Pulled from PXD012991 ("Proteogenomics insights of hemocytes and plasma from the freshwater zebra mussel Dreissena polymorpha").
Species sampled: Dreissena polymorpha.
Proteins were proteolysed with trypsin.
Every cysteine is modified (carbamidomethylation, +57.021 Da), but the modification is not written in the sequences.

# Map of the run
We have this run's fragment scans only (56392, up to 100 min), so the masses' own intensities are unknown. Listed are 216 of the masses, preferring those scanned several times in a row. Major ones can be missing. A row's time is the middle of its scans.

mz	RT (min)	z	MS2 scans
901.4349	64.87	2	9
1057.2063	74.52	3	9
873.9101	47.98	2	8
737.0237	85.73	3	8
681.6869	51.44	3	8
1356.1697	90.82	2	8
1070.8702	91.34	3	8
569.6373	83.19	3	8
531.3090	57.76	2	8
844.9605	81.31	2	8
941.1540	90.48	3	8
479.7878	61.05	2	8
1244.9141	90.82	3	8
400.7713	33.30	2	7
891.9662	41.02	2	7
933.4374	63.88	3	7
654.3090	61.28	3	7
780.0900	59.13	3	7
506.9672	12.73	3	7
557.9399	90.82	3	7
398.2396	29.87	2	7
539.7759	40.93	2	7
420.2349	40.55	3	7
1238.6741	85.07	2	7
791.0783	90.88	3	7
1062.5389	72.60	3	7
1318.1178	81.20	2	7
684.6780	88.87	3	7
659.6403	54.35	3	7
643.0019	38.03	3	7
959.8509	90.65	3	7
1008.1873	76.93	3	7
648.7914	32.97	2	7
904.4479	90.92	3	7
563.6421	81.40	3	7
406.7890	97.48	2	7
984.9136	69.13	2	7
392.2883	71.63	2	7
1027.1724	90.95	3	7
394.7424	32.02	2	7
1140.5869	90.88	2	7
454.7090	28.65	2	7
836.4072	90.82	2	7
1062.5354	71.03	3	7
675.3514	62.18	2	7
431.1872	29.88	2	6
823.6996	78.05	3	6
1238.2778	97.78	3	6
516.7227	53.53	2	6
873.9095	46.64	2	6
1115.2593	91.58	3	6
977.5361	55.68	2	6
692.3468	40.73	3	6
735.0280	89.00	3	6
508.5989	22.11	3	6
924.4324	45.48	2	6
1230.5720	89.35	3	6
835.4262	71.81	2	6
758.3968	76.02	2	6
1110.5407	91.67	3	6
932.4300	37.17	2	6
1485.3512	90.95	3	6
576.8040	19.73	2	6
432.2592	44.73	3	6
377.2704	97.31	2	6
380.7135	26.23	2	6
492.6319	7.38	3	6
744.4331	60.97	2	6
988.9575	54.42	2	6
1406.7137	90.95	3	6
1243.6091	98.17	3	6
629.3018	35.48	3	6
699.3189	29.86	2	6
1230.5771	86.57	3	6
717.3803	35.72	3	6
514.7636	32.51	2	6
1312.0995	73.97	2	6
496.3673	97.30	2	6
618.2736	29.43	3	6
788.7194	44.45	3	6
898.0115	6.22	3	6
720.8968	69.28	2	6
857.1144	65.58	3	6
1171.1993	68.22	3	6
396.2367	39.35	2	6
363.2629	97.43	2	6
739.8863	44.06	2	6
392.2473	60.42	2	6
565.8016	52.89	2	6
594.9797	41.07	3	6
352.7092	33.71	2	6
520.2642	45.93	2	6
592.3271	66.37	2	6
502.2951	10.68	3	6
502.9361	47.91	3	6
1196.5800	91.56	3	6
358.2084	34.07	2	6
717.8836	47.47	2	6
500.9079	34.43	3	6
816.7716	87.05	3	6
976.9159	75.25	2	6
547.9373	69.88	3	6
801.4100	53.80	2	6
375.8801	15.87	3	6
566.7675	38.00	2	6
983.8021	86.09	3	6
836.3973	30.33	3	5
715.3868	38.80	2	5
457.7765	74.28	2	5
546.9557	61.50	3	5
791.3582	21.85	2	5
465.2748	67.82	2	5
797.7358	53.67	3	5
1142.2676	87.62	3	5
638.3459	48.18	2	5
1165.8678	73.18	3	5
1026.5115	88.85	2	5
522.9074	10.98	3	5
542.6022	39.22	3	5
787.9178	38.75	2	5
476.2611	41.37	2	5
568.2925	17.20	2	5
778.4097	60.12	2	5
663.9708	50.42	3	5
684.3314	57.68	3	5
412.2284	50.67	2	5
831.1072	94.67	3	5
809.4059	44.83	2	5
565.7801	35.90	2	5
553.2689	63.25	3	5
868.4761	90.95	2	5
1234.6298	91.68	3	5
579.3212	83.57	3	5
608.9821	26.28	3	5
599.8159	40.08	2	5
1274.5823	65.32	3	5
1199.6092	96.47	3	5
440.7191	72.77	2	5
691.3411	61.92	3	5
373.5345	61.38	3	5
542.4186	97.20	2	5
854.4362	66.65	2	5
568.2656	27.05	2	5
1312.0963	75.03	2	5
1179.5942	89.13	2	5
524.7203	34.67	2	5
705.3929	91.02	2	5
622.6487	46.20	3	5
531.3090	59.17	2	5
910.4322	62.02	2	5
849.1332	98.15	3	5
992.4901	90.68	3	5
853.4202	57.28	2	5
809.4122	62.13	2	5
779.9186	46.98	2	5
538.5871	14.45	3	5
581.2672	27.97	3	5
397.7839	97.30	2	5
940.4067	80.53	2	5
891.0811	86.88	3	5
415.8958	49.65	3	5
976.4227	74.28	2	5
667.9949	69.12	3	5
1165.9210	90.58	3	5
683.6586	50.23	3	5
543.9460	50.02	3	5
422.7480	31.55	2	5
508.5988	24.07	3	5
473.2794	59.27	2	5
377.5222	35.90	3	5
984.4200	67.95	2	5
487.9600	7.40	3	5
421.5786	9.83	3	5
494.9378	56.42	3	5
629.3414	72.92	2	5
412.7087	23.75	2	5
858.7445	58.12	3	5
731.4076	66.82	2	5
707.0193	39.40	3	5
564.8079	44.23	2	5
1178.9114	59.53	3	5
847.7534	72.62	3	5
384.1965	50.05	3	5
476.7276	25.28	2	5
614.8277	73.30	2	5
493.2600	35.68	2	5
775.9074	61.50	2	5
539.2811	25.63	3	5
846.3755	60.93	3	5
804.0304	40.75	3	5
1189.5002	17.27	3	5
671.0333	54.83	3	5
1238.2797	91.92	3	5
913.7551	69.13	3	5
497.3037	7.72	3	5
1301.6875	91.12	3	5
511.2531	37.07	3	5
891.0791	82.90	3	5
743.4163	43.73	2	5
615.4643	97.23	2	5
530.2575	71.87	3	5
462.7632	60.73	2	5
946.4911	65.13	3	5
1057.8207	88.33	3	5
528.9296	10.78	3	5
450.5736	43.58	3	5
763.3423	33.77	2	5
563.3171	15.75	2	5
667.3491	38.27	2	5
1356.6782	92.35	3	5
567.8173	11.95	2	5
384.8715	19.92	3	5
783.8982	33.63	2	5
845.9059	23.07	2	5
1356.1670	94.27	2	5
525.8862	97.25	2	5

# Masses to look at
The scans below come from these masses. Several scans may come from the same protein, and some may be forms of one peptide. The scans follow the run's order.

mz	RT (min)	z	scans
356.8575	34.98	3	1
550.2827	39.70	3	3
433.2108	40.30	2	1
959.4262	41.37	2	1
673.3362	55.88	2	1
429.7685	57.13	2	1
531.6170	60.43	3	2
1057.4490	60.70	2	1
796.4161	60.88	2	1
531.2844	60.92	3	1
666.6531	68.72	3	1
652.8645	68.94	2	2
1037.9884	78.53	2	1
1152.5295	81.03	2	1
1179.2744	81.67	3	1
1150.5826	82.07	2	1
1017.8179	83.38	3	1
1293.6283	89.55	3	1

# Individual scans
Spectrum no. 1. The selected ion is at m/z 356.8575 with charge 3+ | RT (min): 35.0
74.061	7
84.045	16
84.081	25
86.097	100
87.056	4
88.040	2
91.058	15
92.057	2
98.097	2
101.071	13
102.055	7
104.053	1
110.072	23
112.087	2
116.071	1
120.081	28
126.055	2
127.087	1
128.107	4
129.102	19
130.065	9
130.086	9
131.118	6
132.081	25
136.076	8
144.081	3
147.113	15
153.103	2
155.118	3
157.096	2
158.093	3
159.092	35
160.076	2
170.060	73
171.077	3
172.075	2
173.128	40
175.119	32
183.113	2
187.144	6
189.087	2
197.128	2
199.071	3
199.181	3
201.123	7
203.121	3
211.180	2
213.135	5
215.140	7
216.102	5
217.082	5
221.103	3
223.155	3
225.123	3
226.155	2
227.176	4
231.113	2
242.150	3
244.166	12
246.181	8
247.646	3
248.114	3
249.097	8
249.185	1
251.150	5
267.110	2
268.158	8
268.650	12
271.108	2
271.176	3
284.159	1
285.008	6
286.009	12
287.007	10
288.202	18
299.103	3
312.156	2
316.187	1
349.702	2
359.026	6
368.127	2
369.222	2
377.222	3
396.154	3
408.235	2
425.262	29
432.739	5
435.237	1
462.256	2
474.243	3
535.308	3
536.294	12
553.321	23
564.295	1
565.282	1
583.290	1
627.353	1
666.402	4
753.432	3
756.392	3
Putative peptide: WESIQHLR
P(correct): 0.99
Protein: Uncharacterized protein (DPMN_159604, A0A9D4IQV8)
Fragment annotation:
84.045 → E-H2O immonium
86.097 → L/I immonium
101.071 → Q immonium
102.055 → E immonium
110.072 → H immonium
112.087 → R-NH3 immonium
158.093 → y_1-NH3
159.092 → W immonium
175.119 → y_1
213.135 → y_3^2+
268.650 → y_4-NH3^2+
271.176 → y_2-NH3
288.202 → y_2
377.222 → y_6^2+
408.235 → y_3-NH3
425.262 → y_3
432.739 → y_7-H2O^2+
535.308 → y_4-H2O
536.294 → y_4-NH3
553.321 → y_4
666.402 → y_5
753.432 → y_6

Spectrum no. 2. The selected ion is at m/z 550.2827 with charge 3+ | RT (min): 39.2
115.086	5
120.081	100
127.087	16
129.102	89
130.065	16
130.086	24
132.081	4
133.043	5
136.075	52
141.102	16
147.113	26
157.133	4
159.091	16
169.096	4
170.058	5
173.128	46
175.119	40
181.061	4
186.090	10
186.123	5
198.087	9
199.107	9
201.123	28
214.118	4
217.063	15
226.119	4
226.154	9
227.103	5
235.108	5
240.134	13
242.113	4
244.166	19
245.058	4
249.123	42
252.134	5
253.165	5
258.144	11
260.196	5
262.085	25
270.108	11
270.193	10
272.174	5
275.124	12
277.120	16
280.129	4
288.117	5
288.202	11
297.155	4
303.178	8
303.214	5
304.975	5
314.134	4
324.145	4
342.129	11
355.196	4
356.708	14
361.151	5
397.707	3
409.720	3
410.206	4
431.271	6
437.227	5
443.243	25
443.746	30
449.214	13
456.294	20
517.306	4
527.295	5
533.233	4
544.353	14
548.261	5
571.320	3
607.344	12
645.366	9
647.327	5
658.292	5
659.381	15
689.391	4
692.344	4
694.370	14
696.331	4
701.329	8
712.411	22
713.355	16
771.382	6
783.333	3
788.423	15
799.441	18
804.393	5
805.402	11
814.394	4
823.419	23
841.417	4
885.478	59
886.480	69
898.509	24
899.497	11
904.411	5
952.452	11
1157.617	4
Putative peptide: M(+15.99)NVEGTLPEDLKQR via the M+3 peak
P(correct): 0.99
Protein: Uncharacterized protein (DPMN_159604, A0A9D4IQV8)
Fragment annotation:
175.119 → y_1
198.087 → b_2-CH4SO
245.058 → b_2-NH3
262.085 → b_2
297.155 → b_3-CH4SO
303.178 → y_2
361.151 → b_3
431.271 → y_3
443.243 → y_7^2+
443.746 → y_7^2+ 13C
544.353 → y_4
659.381 → y_5
788.423 → y_6
885.478 → y_7
886.480 → y_7 13C

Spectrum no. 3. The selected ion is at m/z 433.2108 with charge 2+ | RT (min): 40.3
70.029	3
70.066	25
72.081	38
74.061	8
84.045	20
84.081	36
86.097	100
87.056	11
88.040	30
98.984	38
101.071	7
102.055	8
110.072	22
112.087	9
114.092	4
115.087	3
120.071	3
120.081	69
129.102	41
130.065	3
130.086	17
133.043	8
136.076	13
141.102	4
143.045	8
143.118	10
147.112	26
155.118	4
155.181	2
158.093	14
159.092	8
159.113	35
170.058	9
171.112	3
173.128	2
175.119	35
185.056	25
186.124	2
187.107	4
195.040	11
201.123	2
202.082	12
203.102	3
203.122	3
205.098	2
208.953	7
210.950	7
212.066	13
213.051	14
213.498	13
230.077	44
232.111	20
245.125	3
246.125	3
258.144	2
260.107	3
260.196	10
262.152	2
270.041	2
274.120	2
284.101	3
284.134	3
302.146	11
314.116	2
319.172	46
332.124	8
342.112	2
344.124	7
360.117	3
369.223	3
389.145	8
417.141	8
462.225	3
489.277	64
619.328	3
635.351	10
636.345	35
Putative peptide: DNFGLGSR
P(correct): 0.80
Protein: Uncharacterized protein (DPMN_159604, A0A9D4IQV8), if the peptide is right
Fragment annotation:
86.097 → L/I immonium
87.056 → N immonium
88.040 → a_1
112.087 → R-NH3 immonium
120.081 → F immonium
143.118 → int(GL-CO)
158.093 → y_1-NH3
171.112 → int(GL)
175.119 → y_1
202.082 → a_2
205.098 → int(FG)
212.066 → b_2-H2O
213.051 → b_2-NH3
230.077 → b_2
245.125 → y_2-NH3
258.144 → int(LGS)
262.152 → y_2
302.146 → y_3-NH3
319.172 → y_3
360.117 → b_3-NH3
417.141 → b_4-NH3
489.277 → y_5
636.345 → y_6

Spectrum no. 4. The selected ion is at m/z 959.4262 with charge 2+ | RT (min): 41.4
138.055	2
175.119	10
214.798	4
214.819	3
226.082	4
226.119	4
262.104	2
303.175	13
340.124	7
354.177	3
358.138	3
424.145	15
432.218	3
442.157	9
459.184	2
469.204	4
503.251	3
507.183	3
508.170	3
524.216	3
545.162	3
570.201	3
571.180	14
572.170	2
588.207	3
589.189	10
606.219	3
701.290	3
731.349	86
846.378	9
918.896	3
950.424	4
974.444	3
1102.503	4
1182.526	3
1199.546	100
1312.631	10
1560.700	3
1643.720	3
Putative peptide: QNDTM(+15.99)LPQQDPMAEQR
P(correct): 0.99
Protein: a variant or close relative of Uncharacterized protein (DPMN_159604, A0A9D4IQV8)
Fragment annotation:
175.119 → y_1
226.082 → b_2-NH3
226.119 → int(PQ)
303.175 → y_2
340.124 → b_3-H2O
354.177 → int(PQQ)
358.138 → b_3
432.218 → y_3
442.157 → b_4-NH3
459.184 → b_4
469.204 → int(PQQD)
503.251 → y_4
588.207 → b_5-H2O
589.189 → b_5-NH3
606.219 → b_5
701.290 → b_6-H2O
731.349 → y_6
846.378 → y_7
950.424 → p-H2O^2+
974.444 → y_8
1102.503 → y_9
1182.526 → y_10-NH3
1199.546 → y_10
1312.631 → y_11
1560.700 → y_13

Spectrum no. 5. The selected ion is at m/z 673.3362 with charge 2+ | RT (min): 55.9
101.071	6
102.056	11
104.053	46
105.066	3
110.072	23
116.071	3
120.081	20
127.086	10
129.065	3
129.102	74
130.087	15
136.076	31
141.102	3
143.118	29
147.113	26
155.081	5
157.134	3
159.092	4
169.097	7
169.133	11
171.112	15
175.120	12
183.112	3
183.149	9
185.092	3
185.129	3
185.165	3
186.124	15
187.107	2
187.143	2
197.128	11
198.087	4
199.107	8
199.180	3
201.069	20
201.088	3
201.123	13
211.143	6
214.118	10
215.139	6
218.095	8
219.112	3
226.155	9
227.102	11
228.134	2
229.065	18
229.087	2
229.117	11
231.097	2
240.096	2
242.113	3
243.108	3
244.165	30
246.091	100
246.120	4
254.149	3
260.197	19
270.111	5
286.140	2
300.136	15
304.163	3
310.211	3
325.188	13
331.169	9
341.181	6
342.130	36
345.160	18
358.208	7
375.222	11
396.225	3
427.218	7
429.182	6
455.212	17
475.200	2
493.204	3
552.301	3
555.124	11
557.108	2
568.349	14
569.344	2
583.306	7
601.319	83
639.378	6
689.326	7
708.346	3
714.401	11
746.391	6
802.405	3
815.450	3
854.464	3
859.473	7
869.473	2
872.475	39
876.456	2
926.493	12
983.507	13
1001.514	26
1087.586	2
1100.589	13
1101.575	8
Putative peptide: MNVEGTLPEDLK
P(correct): 0.99
Protein: Uncharacterized protein (DPMN_159604, A0A9D4IQV8)
Fragment annotation:
102.056 → E immonium
104.053 → M immonium
129.102 → y_1-H2O
130.087 → y_1-NH3
147.113 → y_1
218.095 → a_2
229.065 → b_2-NH3
246.091 → b_2
260.197 → y_2
286.140 → int(VEG)
342.130 → int(PED)
345.160 → b_3
375.222 → y_3
455.212 → int(LPED)
583.306 → y_5-H2O
601.319 → y_5
714.401 → y_6
815.450 → y_7
854.464 → y_8-H2O
872.475 → y_8
983.507 → y_9-H2O
1001.514 → y_9
1100.589 → y_10

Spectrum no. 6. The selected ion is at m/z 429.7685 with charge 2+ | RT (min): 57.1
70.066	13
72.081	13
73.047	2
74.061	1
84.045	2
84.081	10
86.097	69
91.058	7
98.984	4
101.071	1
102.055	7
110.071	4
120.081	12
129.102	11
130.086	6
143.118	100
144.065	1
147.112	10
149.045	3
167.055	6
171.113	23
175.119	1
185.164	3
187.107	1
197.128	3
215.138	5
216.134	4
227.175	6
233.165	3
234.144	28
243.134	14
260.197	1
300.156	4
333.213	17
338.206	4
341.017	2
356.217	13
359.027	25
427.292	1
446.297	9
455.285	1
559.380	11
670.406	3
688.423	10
Putative peptide: GLELLVSK
P(correct): 0.99
Protein: Uncharacterized protein (DPMN_159604, A0A9D4IQV8)
Fragment annotation:
72.081 → V immonium
84.045 → E-H2O immonium
84.081 → K-NH3 immonium
86.097 → L/I immonium
102.055 → E immonium
129.102 → y_1-H2O
130.086 → y_1-NH3
143.118 → a_2
147.112 → y_1
171.113 → b_2
187.107 → int(VS)
215.138 → y_4-NH3^2+
216.134 → y_2-H2O
227.175 → int(LL)
234.144 → y_2
243.134 → int(LE)
300.156 → b_3
333.213 → y_3
338.206 → int(LEL-H2O)
356.217 → int(LEL)
446.297 → y_4
455.285 → int(ELLV)
559.380 → y_5
670.406 → y_6-H2O
688.423 → y_6

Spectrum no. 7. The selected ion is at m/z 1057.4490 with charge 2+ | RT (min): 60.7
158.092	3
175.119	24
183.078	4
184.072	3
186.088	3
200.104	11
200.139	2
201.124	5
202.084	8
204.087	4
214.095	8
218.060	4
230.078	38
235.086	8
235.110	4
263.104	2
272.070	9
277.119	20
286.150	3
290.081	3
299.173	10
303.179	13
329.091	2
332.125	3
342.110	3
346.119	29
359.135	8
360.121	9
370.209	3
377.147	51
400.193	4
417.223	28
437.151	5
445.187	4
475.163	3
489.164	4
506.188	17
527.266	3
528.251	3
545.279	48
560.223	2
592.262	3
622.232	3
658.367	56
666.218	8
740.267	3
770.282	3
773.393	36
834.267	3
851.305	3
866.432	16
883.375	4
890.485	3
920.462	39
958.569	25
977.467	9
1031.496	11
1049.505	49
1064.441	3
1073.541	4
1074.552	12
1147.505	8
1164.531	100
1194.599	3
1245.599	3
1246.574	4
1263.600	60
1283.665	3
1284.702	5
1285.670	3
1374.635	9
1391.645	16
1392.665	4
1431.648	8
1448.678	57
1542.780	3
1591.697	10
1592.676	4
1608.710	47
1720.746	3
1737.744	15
Putative peptide: NDFECGQVDEFDIQNQR
P(correct): 0.99
Protein: a variant or close relative of Uncharacterized protein (DPMN_159604, A0A9D4IQV8)
Fragment annotation:
158.092 → y_1-NH3
175.119 → y_1
186.088 → int(GQ)
202.084 → a_2
218.060 → int(CG)
230.078 → b_2
235.110 → int(DF-CO)
263.104 → int(DF)
272.070 → int(EC-H2O)
277.119 → int(FE)
286.150 → y_2-NH3
290.081 → int(EC)
303.179 → y_2
346.119 → int(CGQ)
359.135 → b_3-H2O
360.121 → b_3-NH3
377.147 → b_3
400.193 → y_3-NH3
417.223 → y_3
437.151 → int(FEC)
445.187 → int(CGQV)
475.163 → int(ECGQ)
489.164 → b_4-NH3
506.188 → b_4
528.251 → y_4-NH3
545.279 → y_4
658.367 → y_5
666.218 → b_5
773.393 → y_6
834.267 → b_7-NH3
851.305 → b_7
920.462 → y_7
1031.496 → y_8-H2O
1049.505 → y_8
1147.505 → y_9-NH3
1164.531 → y_9
1245.599 → y_10-H2O
1246.574 → y_10-NH3
1263.600 → y_10
1374.635 → y_11-NH3
1391.645 → y_11
1431.648 → y_12-NH3
1448.678 → y_12
1591.697 → y_13-NH3
1608.710 → y_13
1720.746 → y_14-NH3
1737.744 → y_14

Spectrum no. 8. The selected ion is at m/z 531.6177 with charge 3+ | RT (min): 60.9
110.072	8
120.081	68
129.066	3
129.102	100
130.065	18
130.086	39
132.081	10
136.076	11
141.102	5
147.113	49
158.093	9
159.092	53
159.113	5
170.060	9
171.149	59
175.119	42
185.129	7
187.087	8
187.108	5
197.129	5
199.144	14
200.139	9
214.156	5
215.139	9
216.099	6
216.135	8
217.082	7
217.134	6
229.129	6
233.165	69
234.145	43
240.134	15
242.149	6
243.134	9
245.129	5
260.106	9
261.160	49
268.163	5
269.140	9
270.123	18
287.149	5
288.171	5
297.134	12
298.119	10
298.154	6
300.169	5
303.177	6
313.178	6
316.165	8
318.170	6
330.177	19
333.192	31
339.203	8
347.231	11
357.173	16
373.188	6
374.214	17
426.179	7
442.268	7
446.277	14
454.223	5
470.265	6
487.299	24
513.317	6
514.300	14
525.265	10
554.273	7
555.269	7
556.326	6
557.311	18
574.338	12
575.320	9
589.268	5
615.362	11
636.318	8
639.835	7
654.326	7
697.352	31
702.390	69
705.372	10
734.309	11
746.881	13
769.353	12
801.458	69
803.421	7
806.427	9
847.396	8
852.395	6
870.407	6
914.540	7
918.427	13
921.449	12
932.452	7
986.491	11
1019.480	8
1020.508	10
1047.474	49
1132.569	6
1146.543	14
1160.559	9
Putative peptide: VVDEFRADLAEISK via the M+1 peak
P(correct): 0.99
Protein: Uncharacterized protein (DPMN_159604, A0A9D4IQV8)
Fragment annotation:
120.081 → F immonium
129.102 → y_1-H2O
130.086 → y_1-NH3
147.113 → y_1
171.149 → a_2
199.144 → b_2
216.135 → y_2-H2O
234.145 → y_2
347.231 → y_3
575.320 → y_10^2+
639.835 → y_11^2+
697.352 → y_12^2+
746.881 → y_13^2+
932.452 → b_8

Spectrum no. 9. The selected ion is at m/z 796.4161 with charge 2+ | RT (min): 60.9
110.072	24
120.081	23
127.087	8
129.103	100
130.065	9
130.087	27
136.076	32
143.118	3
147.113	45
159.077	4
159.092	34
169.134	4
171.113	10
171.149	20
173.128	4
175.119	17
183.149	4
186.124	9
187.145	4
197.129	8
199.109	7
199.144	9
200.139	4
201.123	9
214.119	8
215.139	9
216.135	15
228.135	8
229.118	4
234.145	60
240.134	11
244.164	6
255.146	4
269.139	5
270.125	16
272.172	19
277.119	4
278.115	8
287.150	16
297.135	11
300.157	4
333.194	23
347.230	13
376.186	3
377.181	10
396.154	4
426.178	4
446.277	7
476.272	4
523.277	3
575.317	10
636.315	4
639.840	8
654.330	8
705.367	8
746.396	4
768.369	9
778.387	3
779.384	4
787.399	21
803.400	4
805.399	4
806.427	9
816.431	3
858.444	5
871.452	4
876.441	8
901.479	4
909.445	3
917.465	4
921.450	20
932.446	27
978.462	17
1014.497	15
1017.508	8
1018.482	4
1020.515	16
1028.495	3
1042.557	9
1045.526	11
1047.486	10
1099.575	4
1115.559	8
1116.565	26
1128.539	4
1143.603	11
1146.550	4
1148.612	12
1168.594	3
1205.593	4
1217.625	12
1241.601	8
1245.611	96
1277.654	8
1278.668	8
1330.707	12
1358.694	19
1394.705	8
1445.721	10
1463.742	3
Putative peptide: VVDEFRADLAEISK
P(correct): 0.90
Protein: Uncharacterized protein (DPMN_159604, A0A9D4IQV8)
Fragment annotation:
120.081 → F immonium
129.103 → y_1-H2O
130.087 → y_1-NH3
147.113 → y_1
171.149 → a_2
199.144 → b_2
216.135 → y_2-H2O
234.145 → y_2
300.157 → int(ADL)
347.230 → y_3
476.272 → y_4
575.317 → y_10^2+
639.840 → y_11^2+
932.446 → b_8
1028.495 → b_9-NH3
1045.526 → b_9
1116.565 → b_10
1245.611 → b_11
1278.668 → y_11
1330.707 → a_12
1358.694 → b_12
1445.721 → b_13

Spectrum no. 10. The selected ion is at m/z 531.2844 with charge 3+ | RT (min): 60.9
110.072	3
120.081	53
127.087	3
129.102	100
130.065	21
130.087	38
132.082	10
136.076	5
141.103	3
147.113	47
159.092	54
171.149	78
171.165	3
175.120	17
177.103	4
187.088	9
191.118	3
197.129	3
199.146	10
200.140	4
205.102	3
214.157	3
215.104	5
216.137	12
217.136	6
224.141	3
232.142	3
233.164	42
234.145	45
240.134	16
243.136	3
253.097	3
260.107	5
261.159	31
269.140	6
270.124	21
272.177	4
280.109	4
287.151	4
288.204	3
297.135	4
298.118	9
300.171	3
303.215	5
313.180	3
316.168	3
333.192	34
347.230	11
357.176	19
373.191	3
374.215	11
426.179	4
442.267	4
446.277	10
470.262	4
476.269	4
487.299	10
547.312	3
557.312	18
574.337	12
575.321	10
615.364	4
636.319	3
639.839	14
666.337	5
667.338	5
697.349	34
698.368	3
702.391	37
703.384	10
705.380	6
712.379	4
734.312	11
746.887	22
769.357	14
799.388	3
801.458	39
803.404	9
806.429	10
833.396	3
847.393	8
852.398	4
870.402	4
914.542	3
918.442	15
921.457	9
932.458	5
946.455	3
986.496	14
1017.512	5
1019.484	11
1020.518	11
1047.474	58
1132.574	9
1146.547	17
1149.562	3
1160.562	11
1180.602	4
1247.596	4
Same neutral mass as scan 9, at another charge and at about the same time. Shared peaks include scan 9's b_2, b_8, y_1, y_2, y_3, y_4, y_10^2+ and y_11^2+.
Putative peptide: VVDEFRADLAEISK
P(correct): 0.99
Protein: Uncharacterized protein (DPMN_159604, A0A9D4IQV8)
Fragment annotation:
120.081 → F immonium
129.102 → y_1-H2O
130.087 → y_1-NH3
147.113 → y_1
171.149 → a_2
199.146 → b_2
216.137 → y_2-H2O
234.145 → y_2
347.230 → y_3
476.269 → y_4
547.312 → y_5
575.321 → y_10^2+
639.839 → y_11^2+
697.349 → y_12^2+
746.887 → y_13^2+
932.458 → b_8
Probable second peptide in the scan: FLVSQLAAGR/2 at m/z 531.31, with y_1 175.120, y_2 232.142, b_2 261.159, y_4 374.215, y_5 487.299, y_7 702.391, y_8 801.458, y_9 914.542

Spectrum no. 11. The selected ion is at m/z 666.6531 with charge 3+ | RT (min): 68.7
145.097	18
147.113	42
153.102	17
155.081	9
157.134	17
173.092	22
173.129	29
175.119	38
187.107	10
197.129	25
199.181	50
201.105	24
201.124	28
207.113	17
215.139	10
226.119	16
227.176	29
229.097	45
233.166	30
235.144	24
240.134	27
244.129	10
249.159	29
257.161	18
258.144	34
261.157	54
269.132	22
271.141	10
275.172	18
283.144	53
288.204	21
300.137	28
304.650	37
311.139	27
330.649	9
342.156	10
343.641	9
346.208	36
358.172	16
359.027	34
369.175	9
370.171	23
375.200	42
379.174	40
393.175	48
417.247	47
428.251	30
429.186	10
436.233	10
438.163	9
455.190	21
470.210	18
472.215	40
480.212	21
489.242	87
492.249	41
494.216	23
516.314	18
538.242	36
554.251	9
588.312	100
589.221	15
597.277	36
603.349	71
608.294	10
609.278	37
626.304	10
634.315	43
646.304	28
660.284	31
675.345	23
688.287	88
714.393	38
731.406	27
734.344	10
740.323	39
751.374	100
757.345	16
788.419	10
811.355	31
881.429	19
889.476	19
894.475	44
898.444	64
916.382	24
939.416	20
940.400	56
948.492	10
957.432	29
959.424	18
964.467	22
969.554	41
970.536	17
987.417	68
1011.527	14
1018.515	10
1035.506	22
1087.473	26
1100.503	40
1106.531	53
Putative peptide: GFHSCVPMALFYVNNNK
P(correct): 0.99
Protein: Uncharacterized protein (DPMN_159604, A0A9D4IQV8)
Fragment annotation:
147.113 → y_1
244.129 → y_2-NH3
261.157 → y_2
300.137 → int(PMA)
342.156 → b_3
358.172 → y_3-NH3
375.200 → y_3
393.175 → b_7^2+
429.186 → b_4
472.215 → y_4-NH3
489.242 → y_4
494.216 → b_9^2+
588.312 → y_5
589.221 → b_5
688.287 → b_6
734.344 → y_6-NH3
751.374 → y_6
898.444 → y_7
916.382 → b_8
959.424 → a_9
987.417 → b_9
1011.527 → y_8
1100.503 → b_10

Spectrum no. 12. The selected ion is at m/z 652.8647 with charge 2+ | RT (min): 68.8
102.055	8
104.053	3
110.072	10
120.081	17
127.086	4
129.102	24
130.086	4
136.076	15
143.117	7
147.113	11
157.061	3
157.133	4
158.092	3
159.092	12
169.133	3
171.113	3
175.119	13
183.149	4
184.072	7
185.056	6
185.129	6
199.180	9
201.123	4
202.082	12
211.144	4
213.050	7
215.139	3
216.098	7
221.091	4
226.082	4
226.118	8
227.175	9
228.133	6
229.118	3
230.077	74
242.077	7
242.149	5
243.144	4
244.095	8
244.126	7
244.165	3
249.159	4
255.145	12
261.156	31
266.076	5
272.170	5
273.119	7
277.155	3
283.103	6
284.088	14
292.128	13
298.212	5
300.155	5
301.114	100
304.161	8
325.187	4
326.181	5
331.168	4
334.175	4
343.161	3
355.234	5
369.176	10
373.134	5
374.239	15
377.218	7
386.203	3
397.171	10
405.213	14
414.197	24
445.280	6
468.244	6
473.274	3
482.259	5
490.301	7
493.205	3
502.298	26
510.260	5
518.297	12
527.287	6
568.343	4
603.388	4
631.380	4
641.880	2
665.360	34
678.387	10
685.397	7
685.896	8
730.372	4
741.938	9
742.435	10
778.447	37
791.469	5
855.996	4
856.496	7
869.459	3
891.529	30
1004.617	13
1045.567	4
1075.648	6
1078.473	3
Putative peptide: NDALLLYGAINK
P(correct): 0.99
Protein: Uncharacterized protein (DPMN_159604, A0A9D4IQV8)
Fragment annotation:
129.102 → y_1-H2O
130.086 → y_1-NH3
136.076 → Y immonium
147.113 → y_1
157.133 → int(AL-CO)
185.129 → int(AL)
199.180 → int(LL-CO)
202.082 → a_2
213.050 → b_2-NH3
221.091 → int(YG)
227.175 → int(LL)
228.133 → int(IN)
230.077 → b_2
242.149 → int(GAI)
243.144 → y_2-H2O
244.126 → y_2-NH3
249.159 → int(LY-CO)
261.156 → y_2
273.119 → a_3
277.155 → int(LY)
283.103 → b_3-H2O
284.088 → b_3-NH3
292.128 → int(YGA)
298.212 → int(ALL)
300.155 → int(DAL)
301.114 → b_3
334.175 → int(LYG)
374.239 → y_3
386.203 → a_4
397.171 → b_4-NH3
405.213 → int(LYGA)
414.197 → b_4
445.280 → y_4
502.298 → y_5
510.260 → b_5-NH3
527.287 → b_5
665.360 → y_6
778.447 → y_7
891.529 → y_8
1004.617 → y_9
1075.648 → y_10

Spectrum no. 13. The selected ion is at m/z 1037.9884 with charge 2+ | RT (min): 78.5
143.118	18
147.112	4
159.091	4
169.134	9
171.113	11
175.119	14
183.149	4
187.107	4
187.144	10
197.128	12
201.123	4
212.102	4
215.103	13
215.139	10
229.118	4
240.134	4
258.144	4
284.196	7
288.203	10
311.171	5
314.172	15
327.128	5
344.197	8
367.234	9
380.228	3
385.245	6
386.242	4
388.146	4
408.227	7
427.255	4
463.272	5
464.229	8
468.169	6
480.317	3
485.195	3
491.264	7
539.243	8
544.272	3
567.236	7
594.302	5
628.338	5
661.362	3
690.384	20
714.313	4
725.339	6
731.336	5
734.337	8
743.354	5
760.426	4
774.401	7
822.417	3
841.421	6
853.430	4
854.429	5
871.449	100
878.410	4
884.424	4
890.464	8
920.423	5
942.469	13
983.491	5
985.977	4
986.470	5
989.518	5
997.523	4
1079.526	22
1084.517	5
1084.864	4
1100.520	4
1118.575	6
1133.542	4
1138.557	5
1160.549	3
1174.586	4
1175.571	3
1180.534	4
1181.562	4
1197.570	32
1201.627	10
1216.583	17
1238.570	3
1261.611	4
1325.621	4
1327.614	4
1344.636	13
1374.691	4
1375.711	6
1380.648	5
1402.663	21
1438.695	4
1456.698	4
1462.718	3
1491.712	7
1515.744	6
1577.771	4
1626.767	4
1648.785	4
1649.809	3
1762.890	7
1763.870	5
Putative peptide: GTDNPVFFPNDPPNVWMK
P(correct): 0.99
Protein: Uncharacterized protein (DPMN_159604, A0A9D4IQV8)
Fragment annotation:
147.112 → y_1
159.091 → W immonium
311.171 → int(NPV)
327.128 → int(DNP)
344.197 → int(PVF)
388.146 → b_4
408.227 → int(PPNV)
464.229 → y_3
468.169 → b_5-NH3
485.195 → b_5
491.264 → int(PVFF)
567.236 → b_6-NH3
594.302 → int(PPNVW)
714.313 → b_7-NH3
725.339 → int(PPNVWM)
731.336 → b_7
774.401 → y_6
854.429 → y_7-NH3
871.449 → y_7
878.410 → b_8
986.470 → y_8
1100.520 → y_9
1180.534 → y_10-NH3
1197.570 → y_10
1327.614 → y_11-NH3
1344.636 → y_11
1491.712 → y_12

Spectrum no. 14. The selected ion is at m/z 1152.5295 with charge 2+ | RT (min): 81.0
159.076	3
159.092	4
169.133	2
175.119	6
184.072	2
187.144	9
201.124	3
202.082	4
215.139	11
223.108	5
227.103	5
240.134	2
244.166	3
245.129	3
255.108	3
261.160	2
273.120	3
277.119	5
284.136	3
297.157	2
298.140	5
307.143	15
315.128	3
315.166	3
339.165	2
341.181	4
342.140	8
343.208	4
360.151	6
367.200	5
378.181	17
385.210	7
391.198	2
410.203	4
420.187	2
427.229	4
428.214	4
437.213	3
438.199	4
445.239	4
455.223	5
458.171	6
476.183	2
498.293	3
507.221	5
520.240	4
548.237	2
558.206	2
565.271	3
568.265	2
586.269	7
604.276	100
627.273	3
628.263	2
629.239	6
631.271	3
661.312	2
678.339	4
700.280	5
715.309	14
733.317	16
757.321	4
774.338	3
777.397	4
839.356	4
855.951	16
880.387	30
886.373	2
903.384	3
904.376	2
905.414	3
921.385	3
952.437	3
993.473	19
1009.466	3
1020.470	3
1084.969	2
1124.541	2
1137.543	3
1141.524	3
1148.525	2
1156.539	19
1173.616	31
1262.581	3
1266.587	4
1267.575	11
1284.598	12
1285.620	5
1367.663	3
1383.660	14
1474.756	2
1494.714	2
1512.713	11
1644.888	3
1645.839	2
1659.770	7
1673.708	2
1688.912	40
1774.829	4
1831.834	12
Putative peptide: GTNSLGDFEVQYIFEPEACK
P(correct): 0.99
Protein: Uncharacterized protein (DPMN_159604, A0A9D4IQV8)
Fragment annotation:
159.076 → b_2
184.072 → int(NS-H2O)
201.124 → int(SL)
202.082 → int(NS)
227.103 → int(EP)
245.129 → a_3
255.108 → b_3-H2O
261.160 → int(IF)
273.120 → b_3
277.119 → int(FE)
297.157 → int(NSL-H2O)
298.140 → int(PEA)
307.143 → y_2
315.166 → int(NSL)
342.140 → b_4-H2O
360.151 → b_4
378.181 → y_3
391.198 → int(VQY)
455.223 → b_5-H2O
458.171 → int(PEAC)
507.221 → y_4
520.240 → int(EVQY)
586.269 → y_5-H2O
604.276 → y_5
627.273 → b_7-H2O
628.263 → b_7-NH3
715.309 → y_6-H2O
733.317 → y_6
774.338 → b_8-H2O
880.387 → y_7
903.384 → b_9-H2O
904.376 → b_9-NH3
921.385 → b_9
993.473 → y_8
1020.470 → b_10
1148.525 → b_11
1156.539 → y_9
1266.587 → y_10-H2O
1267.575 → y_10-NH3
1284.598 → y_10
1383.660 → y_11
1494.714 → y_12-H2O
1512.713 → y_12
1659.770 → y_13
1774.829 → y_14
1831.834 → y_15

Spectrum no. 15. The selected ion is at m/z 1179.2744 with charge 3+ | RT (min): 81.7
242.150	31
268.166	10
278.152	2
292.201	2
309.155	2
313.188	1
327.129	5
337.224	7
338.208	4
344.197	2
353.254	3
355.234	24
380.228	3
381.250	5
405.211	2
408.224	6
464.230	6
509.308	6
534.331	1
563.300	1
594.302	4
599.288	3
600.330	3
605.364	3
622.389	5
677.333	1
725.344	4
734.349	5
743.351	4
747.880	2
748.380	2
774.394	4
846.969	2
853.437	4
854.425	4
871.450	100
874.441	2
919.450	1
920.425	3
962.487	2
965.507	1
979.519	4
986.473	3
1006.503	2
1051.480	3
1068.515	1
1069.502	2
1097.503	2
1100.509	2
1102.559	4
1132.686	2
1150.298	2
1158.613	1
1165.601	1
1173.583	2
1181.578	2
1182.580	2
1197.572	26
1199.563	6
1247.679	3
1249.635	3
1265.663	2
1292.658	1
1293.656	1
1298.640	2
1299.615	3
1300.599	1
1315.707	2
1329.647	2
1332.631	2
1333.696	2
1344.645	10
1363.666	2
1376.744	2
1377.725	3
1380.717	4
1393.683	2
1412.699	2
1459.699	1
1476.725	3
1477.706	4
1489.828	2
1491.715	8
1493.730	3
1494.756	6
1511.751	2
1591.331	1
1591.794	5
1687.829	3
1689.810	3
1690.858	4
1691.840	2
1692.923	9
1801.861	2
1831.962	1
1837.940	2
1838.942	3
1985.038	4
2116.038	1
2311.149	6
Compared with scan 13, this peptide measures about 1460.84 Da heavier. The peaks in common include scan 13's y_3, y_6, y_7, y_8, y_9, y_10, y_11 and y_12.
Putative peptide: QLIPVAIQLNQDKGTDNPVFFPNDPPNVWMK
P(correct): 0.99
Protein: Uncharacterized protein (DPMN_159604, A0A9D4IQV8)
Fragment annotation:
242.150 → b_2
268.166 → int(PVA)
278.152 → y_2
309.155 → int(PPN)
313.188 → int(AIQ)
327.129 → int(DNP)
337.224 → b_3-H2O
338.208 → b_3-NH3
344.197 → int(PVF)
355.234 → b_3
381.250 → int(IPVA)
408.224 → int(PPNV)
464.230 → y_3
509.308 → int(PVAIQ)
534.331 → b_5-NH3
563.300 → y_4
594.302 → int(PPNVW)
599.288 → y_10^2+
605.364 → b_6-NH3
622.389 → b_6
677.333 → y_5
725.344 → int(PPNVWM)
774.394 → y_6
854.425 → y_7-NH3
871.450 → y_7
986.473 → y_8
1100.509 → y_9
1173.583 → p-NH3^3+
1197.572 → y_10
1344.645 → y_11
1491.715 → y_12
1687.829 → y_14
1801.861 → y_15
1831.962 → b_17-NH3

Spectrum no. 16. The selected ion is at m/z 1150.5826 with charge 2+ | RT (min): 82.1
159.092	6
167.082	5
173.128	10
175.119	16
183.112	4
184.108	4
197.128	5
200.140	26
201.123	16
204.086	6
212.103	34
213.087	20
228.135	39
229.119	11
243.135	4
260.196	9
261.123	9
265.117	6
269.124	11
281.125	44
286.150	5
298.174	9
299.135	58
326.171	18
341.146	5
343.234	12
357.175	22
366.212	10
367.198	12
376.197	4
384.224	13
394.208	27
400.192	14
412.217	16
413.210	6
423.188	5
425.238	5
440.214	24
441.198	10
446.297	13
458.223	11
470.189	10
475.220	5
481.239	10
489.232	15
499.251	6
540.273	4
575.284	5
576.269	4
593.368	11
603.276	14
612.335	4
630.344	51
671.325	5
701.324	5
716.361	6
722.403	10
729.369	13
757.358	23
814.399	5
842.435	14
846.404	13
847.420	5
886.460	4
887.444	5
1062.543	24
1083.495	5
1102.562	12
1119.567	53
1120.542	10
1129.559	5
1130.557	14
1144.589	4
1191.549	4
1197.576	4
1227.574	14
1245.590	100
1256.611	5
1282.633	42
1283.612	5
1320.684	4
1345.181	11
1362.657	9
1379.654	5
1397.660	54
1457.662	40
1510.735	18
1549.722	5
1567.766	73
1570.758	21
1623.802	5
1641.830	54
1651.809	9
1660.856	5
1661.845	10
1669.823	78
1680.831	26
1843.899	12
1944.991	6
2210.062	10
Putative peptide: ERNPPYPYLDPDIVPNSISI via the M+1 peak
P(correct): 0.90
Protein: Uncharacterized protein (DPMN_159604, A0A9D4IQV8)
Fragment annotation:
201.123 → y_2-H2O
269.124 → b_2-NH3
281.125 → int(PNS-H2O)
286.150 → b_2
299.135 → int(PNS)
326.171 → int(LDP)
400.192 → b_3
412.217 → int(PNSI)
425.238 → int(PDIV)
441.198 → int(LDPD)
489.232 → int(PYLD)
499.251 → int(PNSIS)
612.335 → y_6-H2O
630.344 → y_6
729.369 → a_6
757.358 → b_6
1102.562 → a_9
1130.557 → b_9
1227.574 → b_10-H2O
1245.590 → b_10
1457.662 → b_12
1570.758 → b_13
1641.830 → a_14
1651.809 → b_14-H2O
1669.823 → b_14

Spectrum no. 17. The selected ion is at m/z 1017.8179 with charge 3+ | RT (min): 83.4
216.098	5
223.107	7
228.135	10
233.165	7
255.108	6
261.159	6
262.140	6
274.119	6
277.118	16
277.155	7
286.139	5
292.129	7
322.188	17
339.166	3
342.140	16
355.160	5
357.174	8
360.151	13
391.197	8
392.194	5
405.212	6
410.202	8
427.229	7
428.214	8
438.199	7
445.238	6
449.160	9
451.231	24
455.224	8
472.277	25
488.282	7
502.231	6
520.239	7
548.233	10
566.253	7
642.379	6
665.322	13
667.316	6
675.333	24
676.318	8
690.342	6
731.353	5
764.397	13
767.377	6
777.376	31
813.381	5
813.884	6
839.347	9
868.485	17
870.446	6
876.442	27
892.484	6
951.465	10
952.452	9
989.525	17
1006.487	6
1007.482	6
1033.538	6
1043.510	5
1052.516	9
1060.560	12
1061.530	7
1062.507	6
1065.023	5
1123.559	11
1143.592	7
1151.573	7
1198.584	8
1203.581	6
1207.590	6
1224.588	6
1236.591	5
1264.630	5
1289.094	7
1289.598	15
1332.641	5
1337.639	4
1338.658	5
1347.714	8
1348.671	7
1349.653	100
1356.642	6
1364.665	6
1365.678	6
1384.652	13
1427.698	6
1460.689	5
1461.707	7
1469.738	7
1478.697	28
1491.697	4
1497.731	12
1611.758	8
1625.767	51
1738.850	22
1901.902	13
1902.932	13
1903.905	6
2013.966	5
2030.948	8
Putative peptide: GTNSLGDFEVQYIFEPEACKVVDEFR via the M+2 peak
P(correct): 0.98
Protein: Uncharacterized protein (DPMN_159604, A0A9D4IQV8)
Fragment annotation:
216.098 → int(TN)
228.135 → int(VQ)
233.165 → int(IF-CO)
255.108 → b_3-H2O
261.159 → int(IF)
277.118 → int(FE)
277.155 → int(YI)
286.139 → int(LGD)
292.129 → int(QY)
322.188 → y_2
339.166 → int(EVQ-H2O)
342.140 → b_4-H2O
357.174 → int(EVQ)
360.151 → b_4
391.197 → int(VQY)
405.212 → int(QYI)
451.231 → y_3
455.224 → b_5-H2O
520.239 → int(EVQY)
566.253 → y_4
665.322 → y_5
675.333 → y_11^2+
764.397 → y_6
813.381 → y_13^2+
813.884 → y_13^2+ 13C
892.484 → y_7
951.465 → y_15^2+
1006.487 → y_16-H2O^2+
1052.516 → y_8
1065.023 → y_17^2+
1123.559 → y_9
1289.094 → y_21^2+
1289.598 → y_21^2+ 13C
1332.641 → y_11-NH3
1349.653 → y_11
1460.689 → y_12-H2O
1478.697 → y_12
1625.767 → y_13
1738.850 → y_14
1901.902 → y_15

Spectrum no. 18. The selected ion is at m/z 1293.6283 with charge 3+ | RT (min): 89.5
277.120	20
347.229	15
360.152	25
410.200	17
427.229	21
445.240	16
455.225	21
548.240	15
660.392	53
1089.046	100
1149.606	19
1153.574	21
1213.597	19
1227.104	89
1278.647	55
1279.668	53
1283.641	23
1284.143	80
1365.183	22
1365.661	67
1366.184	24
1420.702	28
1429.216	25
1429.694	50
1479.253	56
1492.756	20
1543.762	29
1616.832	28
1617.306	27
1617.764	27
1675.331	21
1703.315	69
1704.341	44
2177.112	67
Putative peptide: GTNSLGDFEVQ(+0.98)YIFEPEACKVVDEFRADLAEISK via the M+1 peak
P(correct): 0.90
Protein: Uncharacterized protein (DPMN_159604, A0A9D4IQV8)
Fragment annotation:
277.120 → int(FE)
347.229 → y_3
360.152 → b_4
455.225 → b_5-H2O
660.392 → y_6
1089.046 → y_19^2+
1149.606 → y_10
1153.574 → y_20^2+
1227.104 → y_21^2+
1278.647 → y_11
1283.641 → y_22^2+
1284.143 → y_22^2+ 13C
1365.183 → y_23^2+
1420.702 → y_24-H2O^2+
1429.694 → y_24^2+
1479.253 → y_25^2+
1492.756 → y_13
1543.762 → y_26^2+
1617.306 → y_27^2+
1703.315 → y_29^2+
2177.112 → y_19

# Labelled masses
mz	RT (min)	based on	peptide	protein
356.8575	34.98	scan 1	WESIQHLR	Uncharacterized protein (A0A9D4IQV8)
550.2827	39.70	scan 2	M(+15.99)NVEGTLPEDLKQR via the M+3 peak	Uncharacterized protein (A0A9D4IQV8)
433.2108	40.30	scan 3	DNFGLGSR (uncertain)	Uncharacterized protein (A0A9D4IQV8), if the peptide is right
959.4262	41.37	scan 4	QNDTM(+15.99)LPQQDPMAEQR	a variant or close relative of Uncharacterized protein (A0A9D4IQV8)
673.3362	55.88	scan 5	MNVEGTLPEDLK	Uncharacterized protein (A0A9D4IQV8)
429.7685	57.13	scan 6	GLELLVSK	Uncharacterized protein (A0A9D4IQV8)
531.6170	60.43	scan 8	VVDEFRADLAEISK via the M+1 peak	Uncharacterized protein (A0A9D4IQV8)
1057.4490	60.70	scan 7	NDFECGQVDEFDIQNQR	a variant or close relative of Uncharacterized protein (A0A9D4IQV8)
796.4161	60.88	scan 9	VVDEFRADLAEISK	Uncharacterized protein (A0A9D4IQV8)
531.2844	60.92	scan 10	VVDEFRADLAEISK	Uncharacterized protein (A0A9D4IQV8)
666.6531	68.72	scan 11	GFHSCVPMALFYVNNNK	Uncharacterized protein (A0A9D4IQV8)
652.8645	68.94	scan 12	NDALLLYGAINK	Uncharacterized protein (A0A9D4IQV8)
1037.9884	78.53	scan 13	GTDNPVFFPNDPPNVWMK	Uncharacterized protein (A0A9D4IQV8)
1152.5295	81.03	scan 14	GTNSLGDFEVQYIFEPEACK	Uncharacterized protein (A0A9D4IQV8)
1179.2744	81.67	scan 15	QLIPVAIQLNQDKGTDNPVFFPNDPPNVWMK	Uncharacterized protein (A0A9D4IQV8)
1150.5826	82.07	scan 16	ERNPPYPYLDPDIVPNSISI via the M+1 peak	Uncharacterized protein (A0A9D4IQV8)
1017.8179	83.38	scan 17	GTNSLGDFEVQYIFEPEACKVVDEFR via the M+2 peak	Uncharacterized protein (A0A9D4IQV8)
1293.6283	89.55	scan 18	GTNSLGDFEVQ(+0.98)YIFEPEACKVVDEFRADLAEISK via the M+1 peak	Uncharacterized protein (A0A9D4IQV8)

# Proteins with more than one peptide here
- Scans 1, 2, 4, 5, 6, 7, 8, 9, 10, 11, 12, 13, 14, 15, 16, 17 and 18: 15 peptides of Uncharacterized protein (DPMN_159604, A0A9D4IQV8) or of its close relatives. Scan 3 may belong here too.